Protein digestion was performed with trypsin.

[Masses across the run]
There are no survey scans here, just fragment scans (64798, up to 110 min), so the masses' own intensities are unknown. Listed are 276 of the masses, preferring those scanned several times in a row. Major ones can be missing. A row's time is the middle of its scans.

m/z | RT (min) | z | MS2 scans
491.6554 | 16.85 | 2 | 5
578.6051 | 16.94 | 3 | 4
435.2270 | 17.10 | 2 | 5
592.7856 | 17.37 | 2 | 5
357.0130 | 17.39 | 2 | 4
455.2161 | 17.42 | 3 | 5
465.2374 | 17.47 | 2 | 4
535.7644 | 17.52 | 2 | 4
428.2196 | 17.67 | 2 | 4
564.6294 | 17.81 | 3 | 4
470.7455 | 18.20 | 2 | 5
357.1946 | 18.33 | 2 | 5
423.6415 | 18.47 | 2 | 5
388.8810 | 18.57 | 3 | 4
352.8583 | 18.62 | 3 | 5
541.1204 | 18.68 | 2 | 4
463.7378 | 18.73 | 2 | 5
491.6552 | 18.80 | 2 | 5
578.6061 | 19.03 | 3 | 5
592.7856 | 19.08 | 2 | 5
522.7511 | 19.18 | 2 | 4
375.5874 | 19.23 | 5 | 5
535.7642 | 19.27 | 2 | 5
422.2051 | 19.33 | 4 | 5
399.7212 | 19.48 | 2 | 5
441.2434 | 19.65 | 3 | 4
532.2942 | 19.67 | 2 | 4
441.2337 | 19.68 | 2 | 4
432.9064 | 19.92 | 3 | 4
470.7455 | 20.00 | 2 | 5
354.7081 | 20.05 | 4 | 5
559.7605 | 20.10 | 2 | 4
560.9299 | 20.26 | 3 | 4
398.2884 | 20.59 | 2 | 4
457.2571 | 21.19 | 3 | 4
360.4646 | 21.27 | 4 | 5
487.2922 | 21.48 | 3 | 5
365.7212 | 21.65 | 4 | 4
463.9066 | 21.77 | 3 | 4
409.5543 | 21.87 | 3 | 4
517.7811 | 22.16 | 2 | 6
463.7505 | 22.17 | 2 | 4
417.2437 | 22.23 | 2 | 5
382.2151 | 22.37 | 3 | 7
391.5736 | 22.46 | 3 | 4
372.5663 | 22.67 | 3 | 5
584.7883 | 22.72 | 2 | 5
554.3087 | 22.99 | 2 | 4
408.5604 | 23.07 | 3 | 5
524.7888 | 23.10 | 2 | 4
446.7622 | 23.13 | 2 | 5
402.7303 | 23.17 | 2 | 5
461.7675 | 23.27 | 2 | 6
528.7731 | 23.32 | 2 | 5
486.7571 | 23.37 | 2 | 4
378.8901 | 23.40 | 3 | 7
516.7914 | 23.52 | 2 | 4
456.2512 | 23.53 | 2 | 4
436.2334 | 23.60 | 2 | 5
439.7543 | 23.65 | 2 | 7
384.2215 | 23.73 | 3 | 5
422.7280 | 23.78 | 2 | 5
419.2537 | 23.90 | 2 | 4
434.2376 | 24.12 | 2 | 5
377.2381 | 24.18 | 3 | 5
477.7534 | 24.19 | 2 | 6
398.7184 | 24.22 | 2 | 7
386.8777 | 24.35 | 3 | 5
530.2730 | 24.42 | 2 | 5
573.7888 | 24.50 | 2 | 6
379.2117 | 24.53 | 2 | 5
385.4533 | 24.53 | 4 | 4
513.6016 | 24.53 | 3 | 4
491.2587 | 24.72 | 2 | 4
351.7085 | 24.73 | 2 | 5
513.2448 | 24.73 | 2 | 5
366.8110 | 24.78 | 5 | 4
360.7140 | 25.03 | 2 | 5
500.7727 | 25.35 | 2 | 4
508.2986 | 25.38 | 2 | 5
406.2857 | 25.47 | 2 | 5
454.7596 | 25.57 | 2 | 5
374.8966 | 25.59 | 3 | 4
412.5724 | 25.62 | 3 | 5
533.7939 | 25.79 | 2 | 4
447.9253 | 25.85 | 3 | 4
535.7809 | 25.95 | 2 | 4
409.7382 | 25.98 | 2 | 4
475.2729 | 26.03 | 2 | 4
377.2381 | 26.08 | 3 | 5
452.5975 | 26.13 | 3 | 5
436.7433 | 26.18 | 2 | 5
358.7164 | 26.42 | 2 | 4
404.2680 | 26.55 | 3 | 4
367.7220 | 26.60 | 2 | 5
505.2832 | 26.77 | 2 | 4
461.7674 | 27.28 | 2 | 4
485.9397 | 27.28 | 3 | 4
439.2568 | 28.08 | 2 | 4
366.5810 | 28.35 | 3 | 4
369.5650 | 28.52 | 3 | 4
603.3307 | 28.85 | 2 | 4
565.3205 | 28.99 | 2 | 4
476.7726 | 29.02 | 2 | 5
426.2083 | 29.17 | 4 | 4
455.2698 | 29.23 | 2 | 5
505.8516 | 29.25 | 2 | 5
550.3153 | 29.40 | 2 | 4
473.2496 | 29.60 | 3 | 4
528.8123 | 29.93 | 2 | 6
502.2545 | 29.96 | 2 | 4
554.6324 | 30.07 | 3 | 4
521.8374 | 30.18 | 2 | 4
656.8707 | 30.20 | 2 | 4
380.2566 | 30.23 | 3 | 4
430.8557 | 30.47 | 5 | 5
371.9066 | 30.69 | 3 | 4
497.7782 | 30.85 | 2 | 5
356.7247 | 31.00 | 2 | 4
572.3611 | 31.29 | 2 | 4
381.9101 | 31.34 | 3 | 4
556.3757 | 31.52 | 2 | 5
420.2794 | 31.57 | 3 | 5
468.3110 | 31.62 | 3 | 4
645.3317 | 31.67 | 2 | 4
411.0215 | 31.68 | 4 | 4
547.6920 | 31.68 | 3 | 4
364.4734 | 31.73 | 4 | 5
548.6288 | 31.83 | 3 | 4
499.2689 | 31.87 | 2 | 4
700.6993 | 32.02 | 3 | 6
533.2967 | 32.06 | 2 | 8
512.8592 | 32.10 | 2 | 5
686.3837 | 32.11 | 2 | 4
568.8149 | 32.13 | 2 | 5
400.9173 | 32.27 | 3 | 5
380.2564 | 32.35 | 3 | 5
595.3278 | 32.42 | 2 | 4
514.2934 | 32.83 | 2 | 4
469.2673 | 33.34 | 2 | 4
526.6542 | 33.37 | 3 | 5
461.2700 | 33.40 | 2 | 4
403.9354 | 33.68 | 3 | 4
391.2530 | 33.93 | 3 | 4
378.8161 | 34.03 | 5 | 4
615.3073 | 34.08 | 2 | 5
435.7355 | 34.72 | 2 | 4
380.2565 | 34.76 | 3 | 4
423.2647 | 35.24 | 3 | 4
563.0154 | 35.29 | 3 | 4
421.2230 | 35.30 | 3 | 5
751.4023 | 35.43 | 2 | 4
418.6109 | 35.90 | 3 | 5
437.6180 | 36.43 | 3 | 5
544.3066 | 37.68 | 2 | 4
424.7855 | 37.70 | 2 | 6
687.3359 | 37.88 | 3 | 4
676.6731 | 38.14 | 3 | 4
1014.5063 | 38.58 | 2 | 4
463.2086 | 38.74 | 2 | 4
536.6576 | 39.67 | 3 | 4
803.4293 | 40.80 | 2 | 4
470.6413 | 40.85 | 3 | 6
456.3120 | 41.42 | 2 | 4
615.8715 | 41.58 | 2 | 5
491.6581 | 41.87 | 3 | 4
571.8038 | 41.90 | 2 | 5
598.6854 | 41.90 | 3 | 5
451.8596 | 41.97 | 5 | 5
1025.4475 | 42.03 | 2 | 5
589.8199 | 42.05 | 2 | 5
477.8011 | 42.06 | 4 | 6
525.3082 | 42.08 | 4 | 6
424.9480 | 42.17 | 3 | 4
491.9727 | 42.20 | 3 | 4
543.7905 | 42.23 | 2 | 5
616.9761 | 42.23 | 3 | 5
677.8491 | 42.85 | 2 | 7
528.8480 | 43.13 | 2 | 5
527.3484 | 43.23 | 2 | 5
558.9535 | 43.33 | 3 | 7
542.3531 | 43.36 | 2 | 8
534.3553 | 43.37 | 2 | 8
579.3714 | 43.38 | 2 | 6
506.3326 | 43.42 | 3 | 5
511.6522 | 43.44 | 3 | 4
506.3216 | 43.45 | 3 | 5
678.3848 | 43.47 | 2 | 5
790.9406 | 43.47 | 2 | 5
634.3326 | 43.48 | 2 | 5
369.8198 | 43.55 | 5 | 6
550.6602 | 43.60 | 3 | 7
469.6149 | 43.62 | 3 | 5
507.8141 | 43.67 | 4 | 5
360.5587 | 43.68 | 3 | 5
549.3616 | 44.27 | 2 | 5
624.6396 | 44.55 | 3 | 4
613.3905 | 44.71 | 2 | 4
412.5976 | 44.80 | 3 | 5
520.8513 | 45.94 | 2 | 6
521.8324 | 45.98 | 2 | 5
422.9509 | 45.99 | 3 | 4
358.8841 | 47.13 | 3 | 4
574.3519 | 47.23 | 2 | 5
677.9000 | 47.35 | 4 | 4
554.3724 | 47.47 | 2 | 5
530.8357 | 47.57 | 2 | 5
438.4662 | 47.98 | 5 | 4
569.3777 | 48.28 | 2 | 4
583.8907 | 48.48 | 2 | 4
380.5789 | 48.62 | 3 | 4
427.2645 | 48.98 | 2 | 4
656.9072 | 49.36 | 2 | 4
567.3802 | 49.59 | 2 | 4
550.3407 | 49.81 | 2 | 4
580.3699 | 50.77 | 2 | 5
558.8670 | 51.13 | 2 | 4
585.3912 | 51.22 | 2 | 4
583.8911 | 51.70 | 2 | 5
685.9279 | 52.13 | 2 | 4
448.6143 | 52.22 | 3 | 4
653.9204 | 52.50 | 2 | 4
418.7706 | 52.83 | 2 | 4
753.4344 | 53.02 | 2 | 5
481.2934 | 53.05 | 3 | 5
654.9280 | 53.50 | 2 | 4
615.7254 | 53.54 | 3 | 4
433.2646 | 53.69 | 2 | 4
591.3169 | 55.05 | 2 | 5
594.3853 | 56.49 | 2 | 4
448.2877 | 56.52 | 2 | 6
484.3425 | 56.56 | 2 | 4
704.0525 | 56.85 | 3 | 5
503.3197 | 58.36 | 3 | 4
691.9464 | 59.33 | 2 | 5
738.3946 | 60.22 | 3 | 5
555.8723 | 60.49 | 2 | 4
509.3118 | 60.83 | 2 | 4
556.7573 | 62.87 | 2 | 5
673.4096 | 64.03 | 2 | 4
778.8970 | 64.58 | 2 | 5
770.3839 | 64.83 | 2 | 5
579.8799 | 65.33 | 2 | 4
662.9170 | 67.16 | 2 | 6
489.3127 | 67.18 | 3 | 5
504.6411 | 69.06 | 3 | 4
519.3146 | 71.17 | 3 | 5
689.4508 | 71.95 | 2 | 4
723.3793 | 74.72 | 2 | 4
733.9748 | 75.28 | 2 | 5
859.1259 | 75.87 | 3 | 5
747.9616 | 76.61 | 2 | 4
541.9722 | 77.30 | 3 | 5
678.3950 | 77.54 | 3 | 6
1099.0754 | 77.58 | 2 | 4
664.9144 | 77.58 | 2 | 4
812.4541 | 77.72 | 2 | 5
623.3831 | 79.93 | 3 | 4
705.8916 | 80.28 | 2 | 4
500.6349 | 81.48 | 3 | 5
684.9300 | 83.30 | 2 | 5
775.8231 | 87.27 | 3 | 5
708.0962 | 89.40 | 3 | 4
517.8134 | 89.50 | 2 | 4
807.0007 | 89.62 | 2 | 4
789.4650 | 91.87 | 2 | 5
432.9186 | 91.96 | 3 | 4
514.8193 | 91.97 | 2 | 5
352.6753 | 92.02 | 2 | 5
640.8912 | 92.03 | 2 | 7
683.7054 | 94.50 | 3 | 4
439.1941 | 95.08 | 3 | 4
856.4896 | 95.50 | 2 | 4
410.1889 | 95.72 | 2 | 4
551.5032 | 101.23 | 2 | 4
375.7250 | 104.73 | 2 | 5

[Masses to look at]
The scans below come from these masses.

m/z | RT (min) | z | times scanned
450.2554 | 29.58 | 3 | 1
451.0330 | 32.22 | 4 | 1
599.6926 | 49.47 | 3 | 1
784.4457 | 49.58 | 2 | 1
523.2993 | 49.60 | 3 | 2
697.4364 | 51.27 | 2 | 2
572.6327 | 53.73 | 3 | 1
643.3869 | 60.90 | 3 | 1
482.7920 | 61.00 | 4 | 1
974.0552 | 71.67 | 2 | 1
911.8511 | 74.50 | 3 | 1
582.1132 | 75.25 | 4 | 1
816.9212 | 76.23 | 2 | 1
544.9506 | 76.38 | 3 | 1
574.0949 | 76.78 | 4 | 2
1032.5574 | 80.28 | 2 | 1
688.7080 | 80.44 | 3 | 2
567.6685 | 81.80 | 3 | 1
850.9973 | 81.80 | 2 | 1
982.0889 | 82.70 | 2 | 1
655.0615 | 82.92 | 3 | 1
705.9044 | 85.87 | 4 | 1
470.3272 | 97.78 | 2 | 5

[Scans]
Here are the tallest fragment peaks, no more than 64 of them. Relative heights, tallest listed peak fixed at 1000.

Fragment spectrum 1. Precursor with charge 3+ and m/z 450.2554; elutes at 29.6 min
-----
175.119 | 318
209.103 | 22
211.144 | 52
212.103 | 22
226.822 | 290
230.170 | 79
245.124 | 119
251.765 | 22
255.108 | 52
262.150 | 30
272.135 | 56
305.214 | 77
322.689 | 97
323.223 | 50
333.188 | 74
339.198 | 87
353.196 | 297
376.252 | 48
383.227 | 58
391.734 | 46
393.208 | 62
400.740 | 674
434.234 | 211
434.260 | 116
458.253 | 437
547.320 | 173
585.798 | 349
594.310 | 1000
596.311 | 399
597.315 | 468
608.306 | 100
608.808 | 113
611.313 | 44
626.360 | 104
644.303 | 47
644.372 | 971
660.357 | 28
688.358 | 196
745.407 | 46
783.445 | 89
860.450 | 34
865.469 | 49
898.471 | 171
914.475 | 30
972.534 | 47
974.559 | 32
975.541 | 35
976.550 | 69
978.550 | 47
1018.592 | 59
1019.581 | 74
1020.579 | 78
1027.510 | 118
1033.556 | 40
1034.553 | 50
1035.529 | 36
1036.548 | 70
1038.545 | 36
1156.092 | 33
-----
Annotated peaks: 175.119 = y1, 262.150 = y2, 333.188 = y3, 434.234 = y4, 547.320 = y5, 644.372 = y6, 322.689 = y6^2, 400.740 = y7^2, 458.253 = y8^2, 434.260 = b1, 353.196 = b3^2, 245.124 = y2-NH3, 626.360 = y6-H2O, 783.445 = y7-NH3, 391.734 = y7-H2O^2, 898.471 = y8-NH3, 688.358 = b3-NH3, 393.208 = b4-NH3^2, 211.144 = int PL, 272.135 = int DR, 383.227 = int PLTA, 305.214 = intact tag
Candidate peptides:
1. [TMTpro]-EDRPLTASR - secure, 99%

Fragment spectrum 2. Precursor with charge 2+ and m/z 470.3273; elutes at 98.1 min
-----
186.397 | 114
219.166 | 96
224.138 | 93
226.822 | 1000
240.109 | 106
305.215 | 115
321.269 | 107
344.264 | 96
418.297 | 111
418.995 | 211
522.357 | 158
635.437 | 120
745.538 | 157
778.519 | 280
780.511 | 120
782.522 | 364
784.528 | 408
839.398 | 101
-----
Annotated peaks: no ion series assigned
Candidate peptides: none found

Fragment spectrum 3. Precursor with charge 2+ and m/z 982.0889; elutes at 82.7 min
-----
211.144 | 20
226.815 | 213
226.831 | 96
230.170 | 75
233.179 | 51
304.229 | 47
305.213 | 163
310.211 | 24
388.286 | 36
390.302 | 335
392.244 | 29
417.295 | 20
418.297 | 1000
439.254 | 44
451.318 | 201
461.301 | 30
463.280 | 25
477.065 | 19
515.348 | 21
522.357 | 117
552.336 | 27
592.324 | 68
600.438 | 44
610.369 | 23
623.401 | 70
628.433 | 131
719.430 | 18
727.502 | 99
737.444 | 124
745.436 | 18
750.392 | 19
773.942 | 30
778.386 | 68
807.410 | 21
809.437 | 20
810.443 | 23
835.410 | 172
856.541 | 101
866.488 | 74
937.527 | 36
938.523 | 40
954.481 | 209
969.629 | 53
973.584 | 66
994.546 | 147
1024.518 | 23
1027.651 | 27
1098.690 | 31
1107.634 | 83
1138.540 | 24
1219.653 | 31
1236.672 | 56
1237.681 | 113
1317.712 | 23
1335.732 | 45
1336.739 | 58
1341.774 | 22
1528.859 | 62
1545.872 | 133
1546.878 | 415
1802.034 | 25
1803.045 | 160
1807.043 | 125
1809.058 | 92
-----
Annotated peaks: 451.318 = y1, 522.357 = y2, 623.401 = y3, 737.444 = y4, 866.488 = y5, 937.527 = y6, 994.546 = y7, 1107.634 = y8, 1236.672 = y9, 1335.732 = y10, 1545.872 = y12, 418.297 = b1, 515.348 = b2, 628.433 = b3, 727.502 = b4, 856.541 = b5, 969.629 = b6, 719.430 = y4-H2O, 1219.653 = y9-NH3, 1317.712 = y10-H2O, 1528.859 = y12-NH3, 390.302 = a1, 600.438 = a3, 973.584 = parent-NH3^2, 211.144 = int PL, 310.211 = int PLV, 439.254 = int PLVE, 552.336 = int PLVEL, 305.213 = intact tag, 938.523 = y6 iso1, 1336.739 = y10 iso1
Candidate peptides:
1. [TMTpro]-LPLVELGAENTAK[TMTpro] - secure, 99%

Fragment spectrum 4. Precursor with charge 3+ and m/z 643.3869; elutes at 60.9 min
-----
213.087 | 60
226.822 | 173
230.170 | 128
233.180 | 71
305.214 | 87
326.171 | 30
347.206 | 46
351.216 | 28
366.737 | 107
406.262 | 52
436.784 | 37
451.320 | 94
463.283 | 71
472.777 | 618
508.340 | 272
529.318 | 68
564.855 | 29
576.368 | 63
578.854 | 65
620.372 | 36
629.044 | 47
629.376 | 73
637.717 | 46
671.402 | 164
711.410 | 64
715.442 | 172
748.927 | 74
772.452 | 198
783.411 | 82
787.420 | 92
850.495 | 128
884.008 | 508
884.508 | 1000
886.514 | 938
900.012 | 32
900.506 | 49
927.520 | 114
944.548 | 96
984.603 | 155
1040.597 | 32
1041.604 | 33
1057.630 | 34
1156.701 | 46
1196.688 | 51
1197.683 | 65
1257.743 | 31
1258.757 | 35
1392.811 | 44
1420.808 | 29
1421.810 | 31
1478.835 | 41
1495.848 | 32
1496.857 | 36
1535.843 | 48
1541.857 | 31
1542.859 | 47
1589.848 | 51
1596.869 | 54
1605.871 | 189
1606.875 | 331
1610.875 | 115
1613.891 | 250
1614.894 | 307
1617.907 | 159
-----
Annotated peaks: 451.320 = y1, 508.340 = y2, 671.402 = y3, 772.452 = y4, 984.603 = y6, 1196.688 = y8, 406.262 = b1, 463.283 = b2, 576.368 = b3, 366.737 = b4^2, 944.548 = b6, 472.777 = b6^2, 1057.630 = b7, 529.318 = b7^2, 1156.701 = b8, 578.854 = b8^2, 1257.743 = b9, 629.376 = b9^2, 1420.808 = b10, 715.442 = b4-NH3, 927.520 = b6-NH3, 1040.597 = b7-NH3, 620.372 = b9-H2O^2, 1392.811 = a10, 637.717 = parent-NH3^3, 326.171 = int PDL, 305.214 = intact tag, 1041.604 = b7-NH3 iso1, 1197.683 = y8 iso1, 1258.757 = b9 iso1, 1421.810 = b10 iso1
Candidate peptides:
1. [TMTpro]-TGIRPDLVTYGK[TMTpro] - secure, 99%

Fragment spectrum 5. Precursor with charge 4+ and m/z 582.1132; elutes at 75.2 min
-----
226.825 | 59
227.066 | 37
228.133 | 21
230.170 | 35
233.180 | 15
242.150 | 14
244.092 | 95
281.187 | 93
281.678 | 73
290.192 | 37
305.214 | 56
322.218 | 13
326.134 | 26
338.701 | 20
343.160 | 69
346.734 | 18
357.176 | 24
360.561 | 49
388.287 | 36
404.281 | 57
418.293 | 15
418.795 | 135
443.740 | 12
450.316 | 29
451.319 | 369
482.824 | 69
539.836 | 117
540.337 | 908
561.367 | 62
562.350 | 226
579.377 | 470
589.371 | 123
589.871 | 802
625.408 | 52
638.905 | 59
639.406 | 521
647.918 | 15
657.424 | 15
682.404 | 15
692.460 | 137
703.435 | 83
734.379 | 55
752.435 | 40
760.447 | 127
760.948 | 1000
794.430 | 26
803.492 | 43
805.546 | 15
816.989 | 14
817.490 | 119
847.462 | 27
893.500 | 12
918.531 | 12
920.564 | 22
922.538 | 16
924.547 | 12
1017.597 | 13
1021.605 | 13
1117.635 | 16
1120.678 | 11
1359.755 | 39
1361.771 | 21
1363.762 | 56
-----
Annotated peaks: 451.319 = y1, 579.377 = y2, 290.192 = y2^2, 692.460 = y3, 346.734 = y3^2, 805.546 = y4, 920.564 = y5, 404.281 = b1, 418.795 = b2^2, 482.824 = b3^2, 540.337 = b4^2, 589.871 = b5^2, 639.406 = b6^2, 703.435 = b7^2, 760.948 = b8^2, 817.490 = b9^2, 561.367 = y2-H2O, 562.350 = y2-NH3, 281.678 = y2-NH3^2, 752.435 = b8-NH3^2, 228.133 = int VQ, 242.150 = int IQ, 244.092 = int QD, 343.160 = int QDV, 357.176 = int QDL, 305.214 = intact tag
Candidate peptides:
1. [TMTpro]-VK[TMTpro]QDVVQDLIQK[TMTpro] - secure, 99%

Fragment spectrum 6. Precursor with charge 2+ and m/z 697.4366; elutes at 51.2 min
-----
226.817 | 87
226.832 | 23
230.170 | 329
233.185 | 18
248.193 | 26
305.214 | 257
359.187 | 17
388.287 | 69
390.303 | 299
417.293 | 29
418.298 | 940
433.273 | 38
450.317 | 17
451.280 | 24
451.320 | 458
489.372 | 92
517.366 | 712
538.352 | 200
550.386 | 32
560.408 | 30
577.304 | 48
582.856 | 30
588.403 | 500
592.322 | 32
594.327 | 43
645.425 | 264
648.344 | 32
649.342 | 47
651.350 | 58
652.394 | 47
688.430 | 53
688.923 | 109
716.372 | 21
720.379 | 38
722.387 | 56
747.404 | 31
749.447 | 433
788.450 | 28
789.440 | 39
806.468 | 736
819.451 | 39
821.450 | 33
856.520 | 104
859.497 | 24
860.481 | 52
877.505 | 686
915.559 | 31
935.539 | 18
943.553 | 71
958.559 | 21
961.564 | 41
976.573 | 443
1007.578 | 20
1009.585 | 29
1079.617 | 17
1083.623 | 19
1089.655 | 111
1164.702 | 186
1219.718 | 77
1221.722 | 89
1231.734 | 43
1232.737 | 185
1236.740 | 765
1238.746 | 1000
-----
Annotated peaks: 451.320 = y1, 538.352 = y2, 652.394 = y3, 749.447 = y4, 806.468 = y5, 877.505 = y6, 976.573 = y7, 418.298 = b1, 517.366 = b2, 588.403 = b3, 645.425 = b4, 856.520 = b6, 943.553 = b7, 788.450 = y5-H2O, 789.440 = y5-NH3, 859.497 = y6-H2O, 860.481 = y6-NH3, 958.559 = y7-H2O, 390.303 = a1, 489.372 = a2, 560.408 = a3, 915.559 = a7, 688.430 = parent-H2O^2, 688.923 = parent-NH3^2, 305.214 = intact tag
Candidate peptides:
1. [TMTpro]-LVAGPNSK[TMTpro] - secure, 99%

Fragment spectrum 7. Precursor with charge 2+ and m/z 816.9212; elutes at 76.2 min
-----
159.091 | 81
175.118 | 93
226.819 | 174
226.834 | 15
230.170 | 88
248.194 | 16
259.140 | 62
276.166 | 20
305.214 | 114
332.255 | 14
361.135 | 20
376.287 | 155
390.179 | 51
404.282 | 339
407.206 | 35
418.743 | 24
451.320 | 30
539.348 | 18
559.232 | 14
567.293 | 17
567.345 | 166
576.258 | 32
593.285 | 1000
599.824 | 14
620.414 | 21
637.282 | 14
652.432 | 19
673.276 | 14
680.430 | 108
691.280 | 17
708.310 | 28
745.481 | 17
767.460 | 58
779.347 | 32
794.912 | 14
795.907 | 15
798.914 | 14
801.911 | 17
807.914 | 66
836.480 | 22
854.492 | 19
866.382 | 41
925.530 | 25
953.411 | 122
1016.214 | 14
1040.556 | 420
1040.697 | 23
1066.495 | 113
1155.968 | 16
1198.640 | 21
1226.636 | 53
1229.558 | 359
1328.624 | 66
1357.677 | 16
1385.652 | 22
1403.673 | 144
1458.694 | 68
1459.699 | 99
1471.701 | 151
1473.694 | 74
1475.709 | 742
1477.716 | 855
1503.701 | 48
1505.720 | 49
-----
Annotated peaks: 175.118 = y1, 276.166 = y2, 407.206 = y3, 593.285 = y4, 708.310 = y5, 779.347 = y6, 390.179 = y6^2, 866.382 = y7, 953.411 = y8, 1066.495 = y9, 1229.558 = y10, 404.282 = b1, 567.345 = b2, 680.430 = b3, 767.460 = b4, 854.492 = b5, 925.530 = b6, 1040.556 = b7, 1226.636 = b8, 1357.677 = b9, 259.140 = y2-NH3, 576.258 = y4-NH3, 691.280 = y5-NH3, 836.480 = b5-H2O, 376.287 = a1, 539.348 = a2, 652.432 = a3, 1198.640 = a8, 807.914 = parent-H2O^2, 361.135 = int SSAD, 159.091 = Imm-W, 305.214 = intact tag
Candidate peptides:
1. [TMTpro]-VYLSSADWMTR - secure, 99%

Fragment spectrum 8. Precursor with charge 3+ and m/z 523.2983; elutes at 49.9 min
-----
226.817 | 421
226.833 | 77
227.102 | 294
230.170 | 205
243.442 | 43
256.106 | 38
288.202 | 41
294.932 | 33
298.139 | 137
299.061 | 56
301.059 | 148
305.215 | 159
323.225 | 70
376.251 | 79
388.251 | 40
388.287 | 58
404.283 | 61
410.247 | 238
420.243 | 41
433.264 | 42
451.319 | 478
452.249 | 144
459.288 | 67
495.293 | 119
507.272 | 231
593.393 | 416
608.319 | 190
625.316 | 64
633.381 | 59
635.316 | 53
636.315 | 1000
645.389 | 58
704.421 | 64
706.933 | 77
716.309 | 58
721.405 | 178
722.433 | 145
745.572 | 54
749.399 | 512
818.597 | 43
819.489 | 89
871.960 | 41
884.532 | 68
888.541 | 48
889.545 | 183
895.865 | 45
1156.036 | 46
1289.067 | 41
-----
Annotated peaks: 451.319 = y1, 593.393 = y3, 722.433 = y4, 819.489 = y5, 410.247 = y5^2, 507.272 = b2, 636.315 = b3, 749.399 = b4, 704.421 = y4-H2O, 608.319 = a3, 721.405 = a4, 227.102 = int PE, 298.139 = int PEA, 305.215 = intact tag
Candidate peptides:
1. [TMTpro]-SDEIPEAAK[TMTpro] - secure, 99%

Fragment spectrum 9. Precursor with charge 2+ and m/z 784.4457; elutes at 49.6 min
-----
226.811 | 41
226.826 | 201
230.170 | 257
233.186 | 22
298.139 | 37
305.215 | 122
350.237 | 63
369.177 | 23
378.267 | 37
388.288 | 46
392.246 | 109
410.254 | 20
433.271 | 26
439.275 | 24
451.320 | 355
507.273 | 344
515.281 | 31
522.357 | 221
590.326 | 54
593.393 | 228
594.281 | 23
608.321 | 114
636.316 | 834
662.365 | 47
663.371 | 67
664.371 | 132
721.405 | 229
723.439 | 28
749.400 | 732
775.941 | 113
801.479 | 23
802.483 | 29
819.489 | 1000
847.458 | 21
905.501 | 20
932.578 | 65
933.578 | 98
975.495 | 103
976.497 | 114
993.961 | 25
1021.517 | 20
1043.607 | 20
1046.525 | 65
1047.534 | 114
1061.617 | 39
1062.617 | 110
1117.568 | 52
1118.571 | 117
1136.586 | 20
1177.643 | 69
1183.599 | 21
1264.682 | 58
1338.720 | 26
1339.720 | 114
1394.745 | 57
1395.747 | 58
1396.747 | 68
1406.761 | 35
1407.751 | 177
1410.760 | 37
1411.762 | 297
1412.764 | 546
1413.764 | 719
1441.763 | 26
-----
Same neutral mass as scan 8, at another charge and at about the same time. Shared peaks include scan 8's b2, b3, b4, y1, y3 and y5.
Annotated peaks: 451.320 = y1, 522.357 = y2, 593.393 = y3, 819.489 = y5, 932.578 = y6, 1061.617 = y7, 392.246 = b1, 507.273 = b2, 636.316 = b3, 749.400 = b4, 975.495 = b6, 1046.525 = b7, 1117.568 = b8, 801.479 = y5-H2O, 1043.607 = y7-H2O, 608.321 = a3, 721.405 = a4, 298.139 = int PEA, 369.177 = int PEAA, 305.215 = intact tag, 976.497 = b6 iso1
Candidate peptides:
1. [TMTpro]-SDEIPEAAK[TMTpro] - secure, 99%

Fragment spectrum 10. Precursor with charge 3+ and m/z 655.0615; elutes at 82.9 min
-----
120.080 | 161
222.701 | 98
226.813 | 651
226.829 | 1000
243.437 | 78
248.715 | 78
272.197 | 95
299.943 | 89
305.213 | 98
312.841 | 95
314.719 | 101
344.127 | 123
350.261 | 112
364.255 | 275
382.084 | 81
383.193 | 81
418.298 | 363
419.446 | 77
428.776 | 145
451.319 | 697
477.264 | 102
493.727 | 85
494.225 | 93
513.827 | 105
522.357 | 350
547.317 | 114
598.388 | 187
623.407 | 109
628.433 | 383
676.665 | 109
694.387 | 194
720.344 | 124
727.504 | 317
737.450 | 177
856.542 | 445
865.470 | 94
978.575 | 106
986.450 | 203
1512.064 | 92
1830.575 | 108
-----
The same neutral mass as scan 3, at another charge and at about the same time. The peaks in common include scan 3's b1, b3, b4, b5, y1, y2, y3 and y4.
Annotated peaks: 451.319 = y1, 522.357 = y2, 623.407 = y3, 737.450 = y4, 418.298 = b1, 628.433 = b3, 727.504 = b4, 856.542 = b5, 305.213 = intact tag
Candidate peptides:
1. [TMTpro]-LPLVELGAENTAK[TMTpro] - secure, 99%

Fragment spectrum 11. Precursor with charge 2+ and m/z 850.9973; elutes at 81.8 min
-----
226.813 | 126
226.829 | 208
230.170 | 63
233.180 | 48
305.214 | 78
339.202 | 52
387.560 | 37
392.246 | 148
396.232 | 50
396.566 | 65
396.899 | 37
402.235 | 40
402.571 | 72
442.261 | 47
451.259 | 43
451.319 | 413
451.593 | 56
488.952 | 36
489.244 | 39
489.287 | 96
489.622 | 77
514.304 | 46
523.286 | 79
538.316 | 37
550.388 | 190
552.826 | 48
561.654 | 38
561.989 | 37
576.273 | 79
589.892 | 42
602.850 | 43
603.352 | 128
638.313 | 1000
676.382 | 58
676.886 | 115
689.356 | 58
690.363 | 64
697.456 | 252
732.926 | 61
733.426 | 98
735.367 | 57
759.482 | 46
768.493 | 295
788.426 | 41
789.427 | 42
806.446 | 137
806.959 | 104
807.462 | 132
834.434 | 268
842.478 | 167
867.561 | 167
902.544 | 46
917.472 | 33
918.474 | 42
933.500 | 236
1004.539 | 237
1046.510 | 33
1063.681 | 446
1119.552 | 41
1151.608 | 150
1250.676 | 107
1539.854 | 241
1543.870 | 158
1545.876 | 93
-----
Annotated peaks: 451.319 = y1, 550.388 = y2, 697.456 = y3, 768.493 = y4, 867.561 = y5, 1063.681 = y7, 392.246 = b1, 523.286 = b2, 638.313 = b3, 735.367 = b4, 834.434 = b5, 933.500 = b6, 1004.539 = b7, 1151.608 = b8, 1250.676 = b9, 842.478 = parent-NH3^2, 514.304 = int PVVAF, 305.214 = intact tag
Candidate peptides:
1. [TMTpro]-SMDPVVAFVK[TMTpro] - secure, 99%
Probably co-isolated: [TMTpro]-DK[TMTpro]NHTFLFAPLQGTTAEEVLSAQDR, 4+, precursor 849.96. Ions: 489.244 = y4, 576.273 = y5, 689.356 = y6, 788.426 = y7, 917.472 = y8, 1046.510 = y9

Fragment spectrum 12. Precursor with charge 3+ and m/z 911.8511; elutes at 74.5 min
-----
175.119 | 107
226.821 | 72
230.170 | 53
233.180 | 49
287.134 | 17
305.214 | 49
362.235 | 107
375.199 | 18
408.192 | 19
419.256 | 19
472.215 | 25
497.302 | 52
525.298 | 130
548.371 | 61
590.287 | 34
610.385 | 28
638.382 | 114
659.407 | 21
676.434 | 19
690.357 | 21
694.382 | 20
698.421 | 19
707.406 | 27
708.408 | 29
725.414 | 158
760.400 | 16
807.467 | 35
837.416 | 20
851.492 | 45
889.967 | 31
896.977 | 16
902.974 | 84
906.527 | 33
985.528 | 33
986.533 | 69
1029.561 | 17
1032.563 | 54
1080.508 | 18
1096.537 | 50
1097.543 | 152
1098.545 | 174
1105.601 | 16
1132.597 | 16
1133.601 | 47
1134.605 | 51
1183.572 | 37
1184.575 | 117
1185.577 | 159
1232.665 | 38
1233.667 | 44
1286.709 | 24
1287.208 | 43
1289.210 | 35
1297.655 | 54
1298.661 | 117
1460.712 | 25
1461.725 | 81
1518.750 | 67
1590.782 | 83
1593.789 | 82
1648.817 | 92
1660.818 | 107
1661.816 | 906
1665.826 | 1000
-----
Annotated peaks: 548.371 = y2, 676.434 = y3, 1032.563 = y7, 419.256 = b1, 694.382 = b3, 807.467 = b4, 906.527 = b5, 851.492 = b9^2, 1029.561 = b13^2, 659.407 = y3-NH3, 1133.601 = b15-NH3^2, 305.214 = intact tag
Candidate peptides:
1. [TMTpro]-NFQLVSEFK[TMTpro]PSGDQPK[TMTpro] - probable, 90%
Probably co-isolated: [TMTpro]-GYLSPYFVTNAER, 2+, precursor 910.98. Ions: 175.119 = y1, 375.199 = y3, 525.298 = b2, 590.287 = y5, 638.382 = b3, 725.414 = b4, 985.528 = b6, 1096.537 = y9, 1132.597 = b7, 1183.572 = y10

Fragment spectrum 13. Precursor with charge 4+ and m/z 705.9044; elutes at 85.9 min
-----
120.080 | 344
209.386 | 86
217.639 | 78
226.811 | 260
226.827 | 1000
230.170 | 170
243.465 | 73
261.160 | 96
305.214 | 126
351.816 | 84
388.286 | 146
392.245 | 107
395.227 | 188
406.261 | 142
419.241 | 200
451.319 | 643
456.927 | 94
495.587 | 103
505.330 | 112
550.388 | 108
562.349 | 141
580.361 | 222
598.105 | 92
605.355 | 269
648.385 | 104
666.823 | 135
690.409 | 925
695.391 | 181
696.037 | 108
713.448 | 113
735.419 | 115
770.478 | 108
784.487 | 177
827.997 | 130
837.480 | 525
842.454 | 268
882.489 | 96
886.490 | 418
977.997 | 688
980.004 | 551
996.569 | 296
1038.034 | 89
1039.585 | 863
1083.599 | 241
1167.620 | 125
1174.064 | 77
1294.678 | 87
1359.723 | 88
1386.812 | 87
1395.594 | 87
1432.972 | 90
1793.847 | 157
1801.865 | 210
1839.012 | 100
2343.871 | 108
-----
Annotated peaks: 451.319 = y1, 580.361 = y2, 695.391 = y3, 842.454 = y4, 1167.620 = y7, 886.490 = y10^2, 392.245 = b1, 505.330 = b2, 562.349 = b3, 690.409 = b4, 837.480 = b5, 605.355 = int GK[TMTpro]D, 120.080 = Imm-F, 305.214 = intact tag
Candidate peptides:
1. [TMTpro]-SIGQFLVGK[TMTpro]DPDIFDEK[TMTpro] - secure, 99%

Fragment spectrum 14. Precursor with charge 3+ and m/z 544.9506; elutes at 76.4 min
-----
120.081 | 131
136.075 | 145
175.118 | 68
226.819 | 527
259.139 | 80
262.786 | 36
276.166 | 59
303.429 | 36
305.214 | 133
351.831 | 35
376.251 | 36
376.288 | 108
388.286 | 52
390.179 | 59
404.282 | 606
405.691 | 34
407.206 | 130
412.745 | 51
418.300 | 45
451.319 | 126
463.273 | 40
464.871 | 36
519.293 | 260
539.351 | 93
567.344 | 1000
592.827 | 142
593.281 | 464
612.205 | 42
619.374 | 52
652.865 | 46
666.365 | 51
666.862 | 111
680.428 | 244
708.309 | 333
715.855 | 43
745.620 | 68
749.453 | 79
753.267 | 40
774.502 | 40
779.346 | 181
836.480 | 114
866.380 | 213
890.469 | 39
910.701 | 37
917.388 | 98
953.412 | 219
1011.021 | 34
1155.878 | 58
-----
Same neutral mass as scan 7, at another charge and at about the same time. Shared peaks include that scan's y2, y3, y4, y5, y6, y6^2, y7 and y8.
Annotated peaks: 175.118 = y1, 276.166 = y2, 407.206 = y3, 593.281 = y4, 708.309 = y5, 779.346 = y6, 390.179 = y6^2, 866.380 = y7, 953.412 = y8, 404.282 = b1, 567.344 = b2, 680.428 = b3, 259.139 = y2-NH3, 749.453 = b4-H2O, 836.480 = b5-H2O, 376.288 = a1, 539.351 = a2, 136.075 = Imm-Y, 305.214 = intact tag
Candidate peptides:
1. [TMTpro]-VYLSSADWMTR - secure, 99%

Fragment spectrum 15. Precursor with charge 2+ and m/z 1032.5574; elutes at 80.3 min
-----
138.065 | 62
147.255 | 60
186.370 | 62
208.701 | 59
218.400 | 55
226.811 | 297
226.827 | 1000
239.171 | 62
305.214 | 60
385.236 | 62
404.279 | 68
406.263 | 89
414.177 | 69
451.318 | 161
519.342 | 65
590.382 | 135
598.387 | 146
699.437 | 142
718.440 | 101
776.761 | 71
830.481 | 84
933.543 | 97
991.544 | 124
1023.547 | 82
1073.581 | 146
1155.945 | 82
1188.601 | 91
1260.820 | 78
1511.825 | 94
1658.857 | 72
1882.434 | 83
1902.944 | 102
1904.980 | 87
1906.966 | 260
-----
Annotated peaks: 451.318 = y1, 598.387 = y2, 699.437 = y3, 830.481 = y4, 1073.581 = y6, 1188.601 = y7, 1658.857 = y12, 406.263 = b1, 519.342 = b2, 590.382 = b3, 718.440 = b4, 991.544 = b7, 1023.547 = parent-H2O^2, 305.214 = intact tag
Candidate peptides:
1. [TMTpro]-TLAQTGN[Deamidated]GWMTFK[TMTpro] - secure, 99%

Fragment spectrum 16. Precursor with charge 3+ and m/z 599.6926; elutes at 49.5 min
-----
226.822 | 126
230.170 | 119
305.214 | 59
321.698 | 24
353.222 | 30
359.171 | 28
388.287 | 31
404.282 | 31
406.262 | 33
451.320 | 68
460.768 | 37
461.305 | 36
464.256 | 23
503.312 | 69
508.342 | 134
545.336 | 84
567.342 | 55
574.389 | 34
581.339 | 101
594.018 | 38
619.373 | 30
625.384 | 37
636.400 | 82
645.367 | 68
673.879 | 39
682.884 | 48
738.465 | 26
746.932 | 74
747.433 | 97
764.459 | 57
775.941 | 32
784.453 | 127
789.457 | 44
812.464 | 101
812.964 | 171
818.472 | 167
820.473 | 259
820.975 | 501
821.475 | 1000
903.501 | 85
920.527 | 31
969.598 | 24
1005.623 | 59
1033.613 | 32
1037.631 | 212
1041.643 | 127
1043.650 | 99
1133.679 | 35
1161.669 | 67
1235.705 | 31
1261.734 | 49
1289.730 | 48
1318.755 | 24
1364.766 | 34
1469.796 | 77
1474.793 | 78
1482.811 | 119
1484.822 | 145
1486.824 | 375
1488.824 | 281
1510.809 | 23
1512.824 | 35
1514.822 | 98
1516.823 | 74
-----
Annotated peaks: 451.320 = y1, 508.342 = y2, 636.400 = y3, 764.459 = y4, 1235.705 = y8, 406.262 = b1, 920.527 = b5, 460.768 = b5^2, 1033.613 = b6, 1161.669 = b7, 581.339 = b7^2, 1289.730 = b8, 645.367 = b8^2, 673.879 = b9^2, 619.373 = y3-NH3, 747.433 = y4-NH3, 545.336 = b2-NH3, 321.698 = b3-NH3^2, 789.457 = b4-NH3, 903.501 = b5-NH3, 1133.679 = a7, 1261.734 = a8, 594.018 = parent-NH3^3, 305.214 = intact tag
Candidate peptides:
1. [TMTpro]-TRPFNIQQGK[TMTpro] - secure, 99%

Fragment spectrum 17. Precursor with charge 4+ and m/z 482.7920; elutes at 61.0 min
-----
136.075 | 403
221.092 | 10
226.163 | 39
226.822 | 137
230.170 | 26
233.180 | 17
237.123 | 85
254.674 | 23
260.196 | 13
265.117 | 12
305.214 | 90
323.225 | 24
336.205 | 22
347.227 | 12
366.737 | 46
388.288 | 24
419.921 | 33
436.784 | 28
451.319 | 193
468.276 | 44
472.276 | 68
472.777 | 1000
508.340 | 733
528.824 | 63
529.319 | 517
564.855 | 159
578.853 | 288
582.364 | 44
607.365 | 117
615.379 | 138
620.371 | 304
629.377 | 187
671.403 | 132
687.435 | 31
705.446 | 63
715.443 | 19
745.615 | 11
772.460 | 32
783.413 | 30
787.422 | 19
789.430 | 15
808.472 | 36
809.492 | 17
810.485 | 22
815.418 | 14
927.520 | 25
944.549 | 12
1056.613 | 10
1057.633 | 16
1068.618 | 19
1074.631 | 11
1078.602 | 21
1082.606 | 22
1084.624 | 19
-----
Same neutral mass as scan 4, at another charge and at about the same time. The peaks in common include that scan's b6^2, b7, b7^2, b8^2, b9^2, y1, y2 and y3.
Annotated peaks: 451.319 = y1, 226.163 = y1^2, 508.340 = y2, 254.674 = y2^2, 671.403 = y3, 336.205 = y3^2, 366.737 = b4^2, 944.549 = b6, 472.777 = b6^2, 1057.633 = b7, 529.319 = b7^2, 578.853 = b8^2, 629.377 = b9^2, 1082.606 = y7-NH3, 715.443 = b4-NH3, 927.520 = b6-NH3, 620.371 = b9-H2O^2, 221.092 = int YG, 237.123 = int TY-CO, 265.117 = int TY, 136.075 = Imm-Y, 305.214 = intact tag
Candidate peptides:
1. [TMTpro]-TGIRPDLVTYGK[TMTpro] - secure, 99%

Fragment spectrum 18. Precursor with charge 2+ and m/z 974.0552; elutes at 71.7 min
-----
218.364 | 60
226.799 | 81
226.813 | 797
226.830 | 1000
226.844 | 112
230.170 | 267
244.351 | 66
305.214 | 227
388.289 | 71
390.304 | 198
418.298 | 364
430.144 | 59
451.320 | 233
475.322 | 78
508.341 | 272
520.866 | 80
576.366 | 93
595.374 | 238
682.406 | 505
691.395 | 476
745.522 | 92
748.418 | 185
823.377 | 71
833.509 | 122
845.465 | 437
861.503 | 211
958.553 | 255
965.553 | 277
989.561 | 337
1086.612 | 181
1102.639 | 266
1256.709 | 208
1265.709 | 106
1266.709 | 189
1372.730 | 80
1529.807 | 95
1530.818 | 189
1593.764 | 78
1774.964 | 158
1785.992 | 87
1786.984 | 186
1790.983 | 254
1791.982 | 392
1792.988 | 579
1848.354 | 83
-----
Annotated peaks: 451.320 = y1, 508.341 = y2, 595.374 = y3, 682.406 = y4, 845.465 = y5, 958.553 = y6, 1086.612 = y7, 1256.709 = y9, 1529.807 = y12, 418.298 = b1, 475.322 = b2, 576.366 = b3, 691.395 = b4, 748.418 = b5, 861.503 = b6, 989.561 = b7, 1102.639 = b8, 1265.709 = b9, 390.304 = a1, 833.509 = a6, 965.553 = parent-NH3^2, 305.214 = intact tag
Candidate peptides:
1. [TMTpro]-LGTDGLQLYSSGK[TMTpro] - secure, 99%

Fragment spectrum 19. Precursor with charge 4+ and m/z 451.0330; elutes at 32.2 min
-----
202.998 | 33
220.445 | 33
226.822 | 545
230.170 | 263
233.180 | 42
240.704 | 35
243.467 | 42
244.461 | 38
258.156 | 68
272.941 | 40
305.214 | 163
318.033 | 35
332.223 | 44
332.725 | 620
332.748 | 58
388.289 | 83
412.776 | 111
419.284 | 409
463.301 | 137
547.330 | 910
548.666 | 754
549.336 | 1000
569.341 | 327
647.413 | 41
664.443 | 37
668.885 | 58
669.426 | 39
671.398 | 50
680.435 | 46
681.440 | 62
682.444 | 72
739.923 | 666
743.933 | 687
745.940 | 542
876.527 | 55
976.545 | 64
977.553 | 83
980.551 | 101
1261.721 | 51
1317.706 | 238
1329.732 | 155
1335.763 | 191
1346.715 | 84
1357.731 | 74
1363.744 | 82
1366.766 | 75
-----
Annotated peaks: 664.443 = y3, 332.725 = y3^2, 876.527 = y5, 412.776 = b2^2, 463.301 = b3^2, 569.341 = b5^2, 647.413 = y3-NH3, 305.214 = intact tag
Candidate peptides:
1. [TMTpro]-SK[TMTpro]TPDK[TMTpro]GR - uncertain, 40%

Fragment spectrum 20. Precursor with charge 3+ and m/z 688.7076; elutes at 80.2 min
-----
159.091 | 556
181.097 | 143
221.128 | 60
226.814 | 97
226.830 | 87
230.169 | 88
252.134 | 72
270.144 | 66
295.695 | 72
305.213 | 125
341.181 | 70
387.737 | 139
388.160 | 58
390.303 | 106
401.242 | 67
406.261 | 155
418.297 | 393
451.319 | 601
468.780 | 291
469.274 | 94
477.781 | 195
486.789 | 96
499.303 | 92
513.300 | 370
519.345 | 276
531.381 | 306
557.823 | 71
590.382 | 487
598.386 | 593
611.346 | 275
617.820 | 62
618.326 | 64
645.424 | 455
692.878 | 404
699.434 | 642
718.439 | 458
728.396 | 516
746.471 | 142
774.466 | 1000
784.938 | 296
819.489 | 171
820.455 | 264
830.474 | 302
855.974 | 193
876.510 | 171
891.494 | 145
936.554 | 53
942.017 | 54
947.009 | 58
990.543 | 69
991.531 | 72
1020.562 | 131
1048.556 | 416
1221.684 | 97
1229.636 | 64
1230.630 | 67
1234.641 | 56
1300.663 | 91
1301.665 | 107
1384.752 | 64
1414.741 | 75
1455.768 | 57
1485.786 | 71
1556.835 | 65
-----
The same neutral mass as scan 15, at another charge and at about the same time. Shared peaks include scan 15's b2, b3, b4, b7, y1, y2, y3 and y4.
Annotated peaks: 451.319 = y1, 598.386 = y2, 699.434 = y3, 830.474 = y4, 406.261 = b1, 519.345 = b2, 590.382 = b3, 718.439 = b4, 819.489 = b5, 876.510 = b6, 991.531 = b7, 1048.556 = b8, 1234.641 = b9, 1020.562 = a8, 159.091 = Imm-W, 305.213 = intact tag
Candidate peptides:
1. [TMTpro]-TLAQTGN[Deamidated]GWMTFK[TMTpro] - secure, 98%

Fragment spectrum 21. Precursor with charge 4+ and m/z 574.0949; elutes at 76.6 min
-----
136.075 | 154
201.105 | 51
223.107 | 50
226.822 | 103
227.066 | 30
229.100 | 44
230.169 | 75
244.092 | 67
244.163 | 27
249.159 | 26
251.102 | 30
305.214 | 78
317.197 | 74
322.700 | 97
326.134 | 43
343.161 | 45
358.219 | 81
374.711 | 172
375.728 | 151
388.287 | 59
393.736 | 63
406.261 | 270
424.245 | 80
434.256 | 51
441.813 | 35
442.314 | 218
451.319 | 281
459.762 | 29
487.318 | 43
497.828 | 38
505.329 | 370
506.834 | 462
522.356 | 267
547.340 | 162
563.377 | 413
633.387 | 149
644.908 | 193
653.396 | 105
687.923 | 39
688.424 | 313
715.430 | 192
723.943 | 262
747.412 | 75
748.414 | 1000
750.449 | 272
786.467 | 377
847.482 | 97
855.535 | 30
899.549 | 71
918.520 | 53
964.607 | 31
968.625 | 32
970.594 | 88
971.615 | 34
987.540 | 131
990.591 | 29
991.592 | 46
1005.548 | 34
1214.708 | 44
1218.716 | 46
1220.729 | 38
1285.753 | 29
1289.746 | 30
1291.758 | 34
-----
Annotated peaks: 451.319 = y1, 442.314 = y2^2, 506.834 = y3^2, 563.377 = y4^2, 644.908 = y5^2, 688.424 = y6^2, 723.943 = y7^2, 406.261 = b1, 505.329 = b2, 633.387 = b3, 748.414 = b4, 847.482 = b5, 918.520 = b6, 1005.548 = b7, 497.828 = y3-H2O^2, 715.430 = y7-NH3^2, 487.318 = b2-H2O, 987.540 = b7-H2O, 223.107 = int SY-CO, 244.092 = int QD, 251.102 = int SY, 343.161 = int VQD, 136.075 = Imm-Y, 305.214 = intact tag
Candidate peptides:
1. [TMTpro]-TVQDVASYLEK[TMTpro]K[TMTpro] - secure, 99%

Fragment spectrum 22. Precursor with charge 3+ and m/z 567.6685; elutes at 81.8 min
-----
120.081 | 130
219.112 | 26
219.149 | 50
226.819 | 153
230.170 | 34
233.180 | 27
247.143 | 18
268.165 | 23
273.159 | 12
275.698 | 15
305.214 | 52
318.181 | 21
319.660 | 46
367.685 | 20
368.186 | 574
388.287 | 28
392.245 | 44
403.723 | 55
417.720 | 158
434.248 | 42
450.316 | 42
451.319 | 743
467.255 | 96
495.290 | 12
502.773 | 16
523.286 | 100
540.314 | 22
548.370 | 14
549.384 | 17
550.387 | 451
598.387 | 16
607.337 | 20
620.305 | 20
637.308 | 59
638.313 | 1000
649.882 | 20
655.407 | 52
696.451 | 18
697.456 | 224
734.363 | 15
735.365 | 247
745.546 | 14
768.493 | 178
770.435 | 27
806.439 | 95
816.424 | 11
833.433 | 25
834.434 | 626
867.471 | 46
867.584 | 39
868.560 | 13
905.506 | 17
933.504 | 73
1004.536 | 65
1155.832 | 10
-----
The same neutral mass as scan 11, in a different charge state and at about the same time. Shared peaks include that scan's b4, b5, b6, b7, y1, y2, y3 and y4.
Annotated peaks: 451.319 = y1, 550.387 = y2, 275.698 = y2^2, 697.456 = y3, 768.493 = y4, 392.245 = b1, 523.286 = b2, 638.313 = b3, 735.365 = b4, 834.434 = b5, 933.504 = b6, 1004.536 = b7, 620.305 = b3-H2O, 816.424 = b5-H2O, 495.290 = a2, 806.439 = a5, 905.506 = a6, 219.112 = int AF, 219.149 = int FV-CO, 247.143 = int FV, 318.181 = int VAF, 120.081 = Imm-F, 305.214 = intact tag
Candidate peptides:
1. [TMTpro]-SMDPVVAFVK[TMTpro] - secure, 99%

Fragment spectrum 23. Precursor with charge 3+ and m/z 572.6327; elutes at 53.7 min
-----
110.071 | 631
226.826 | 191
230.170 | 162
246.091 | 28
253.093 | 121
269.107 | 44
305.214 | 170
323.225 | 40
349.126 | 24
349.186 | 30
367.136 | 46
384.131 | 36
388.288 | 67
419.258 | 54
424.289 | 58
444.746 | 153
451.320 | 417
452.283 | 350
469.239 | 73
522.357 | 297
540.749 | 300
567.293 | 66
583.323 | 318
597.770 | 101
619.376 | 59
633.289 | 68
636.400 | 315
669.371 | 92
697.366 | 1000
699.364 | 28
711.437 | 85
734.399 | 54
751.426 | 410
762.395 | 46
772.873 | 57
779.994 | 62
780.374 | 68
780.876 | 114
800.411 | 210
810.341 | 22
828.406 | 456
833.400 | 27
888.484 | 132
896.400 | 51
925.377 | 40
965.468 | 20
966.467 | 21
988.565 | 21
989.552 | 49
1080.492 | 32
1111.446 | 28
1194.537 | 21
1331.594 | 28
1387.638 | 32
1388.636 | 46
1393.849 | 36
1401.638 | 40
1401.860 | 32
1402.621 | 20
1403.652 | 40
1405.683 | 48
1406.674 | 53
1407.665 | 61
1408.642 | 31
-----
Annotated peaks: 451.320 = y1, 522.357 = y2, 636.400 = y3, 751.426 = y4, 888.484 = y5, 444.746 = y5^2, 567.293 = y7^2, 452.283 = b1, 583.323 = b2, 697.366 = b3, 828.406 = b4, 965.468 = b5, 1080.492 = b6, 540.749 = b6^2, 1194.537 = b7, 597.770 = b7^2, 633.289 = b8^2, 619.376 = y3-NH3, 734.399 = y4-NH3, 424.289 = a1, 669.371 = a3, 800.411 = a4, 246.091 = int MN, 253.093 = int HD, 269.107 = int MH, 367.136 = int HDN, 384.131 = int MHD, 110.071 = Imm-H, 305.214 = intact tag, 966.467 = b5 iso1
Candidate peptides:
1. [TMTpro]-FMNMHDNAK[TMTpro] - secure, 99%

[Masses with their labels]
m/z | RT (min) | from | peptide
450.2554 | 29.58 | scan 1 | [TMTpro]-EDRPLTASR
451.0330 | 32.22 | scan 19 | [TMTpro]-SK[TMTpro]TPDK[TMTpro]GR (only a guess)
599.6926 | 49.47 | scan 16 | [TMTpro]-TRPFNIQQGK[TMTpro]
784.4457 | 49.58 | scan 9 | [TMTpro]-SDEIPEAAK[TMTpro]
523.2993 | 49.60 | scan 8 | [TMTpro]-SDEIPEAAK[TMTpro]
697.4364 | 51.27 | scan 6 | [TMTpro]-LVAGPNSK[TMTpro]
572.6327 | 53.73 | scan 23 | [TMTpro]-FMNMHDNAK[TMTpro]
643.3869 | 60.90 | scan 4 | [TMTpro]-TGIRPDLVTYGK[TMTpro]
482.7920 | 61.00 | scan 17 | [TMTpro]-TGIRPDLVTYGK[TMTpro]
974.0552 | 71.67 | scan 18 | [TMTpro]-LGTDGLQLYSSGK[TMTpro]
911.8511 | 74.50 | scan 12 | [TMTpro]-NFQLVSEFK[TMTpro]PSGDQPK[TMTpro]
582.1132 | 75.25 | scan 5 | [TMTpro]-VK[TMTpro]QDVVQDLIQK[TMTpro]
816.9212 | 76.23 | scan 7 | [TMTpro]-VYLSSADWMTR
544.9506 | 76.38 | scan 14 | [TMTpro]-VYLSSADWMTR
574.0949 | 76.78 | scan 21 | [TMTpro]-TVQDVASYLEK[TMTpro]K[TMTpro]
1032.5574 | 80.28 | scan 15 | [TMTpro]-TLAQTGN[Deamidated]GWMTFK[TMTpro]
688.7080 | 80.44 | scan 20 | [TMTpro]-TLAQTGN[Deamidated]GWMTFK[TMTpro]
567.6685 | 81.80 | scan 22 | [TMTpro]-SMDPVVAFVK[TMTpro]
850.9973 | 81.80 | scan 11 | [TMTpro]-SMDPVVAFVK[TMTpro]
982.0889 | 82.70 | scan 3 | [TMTpro]-LPLVELGAENTAK[TMTpro]
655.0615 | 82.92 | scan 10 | [TMTpro]-LPLVELGAENTAK[TMTpro]
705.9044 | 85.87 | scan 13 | [TMTpro]-SIGQFLVGK[TMTpro]DPDIFDEK[TMTpro]
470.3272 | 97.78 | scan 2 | unassigned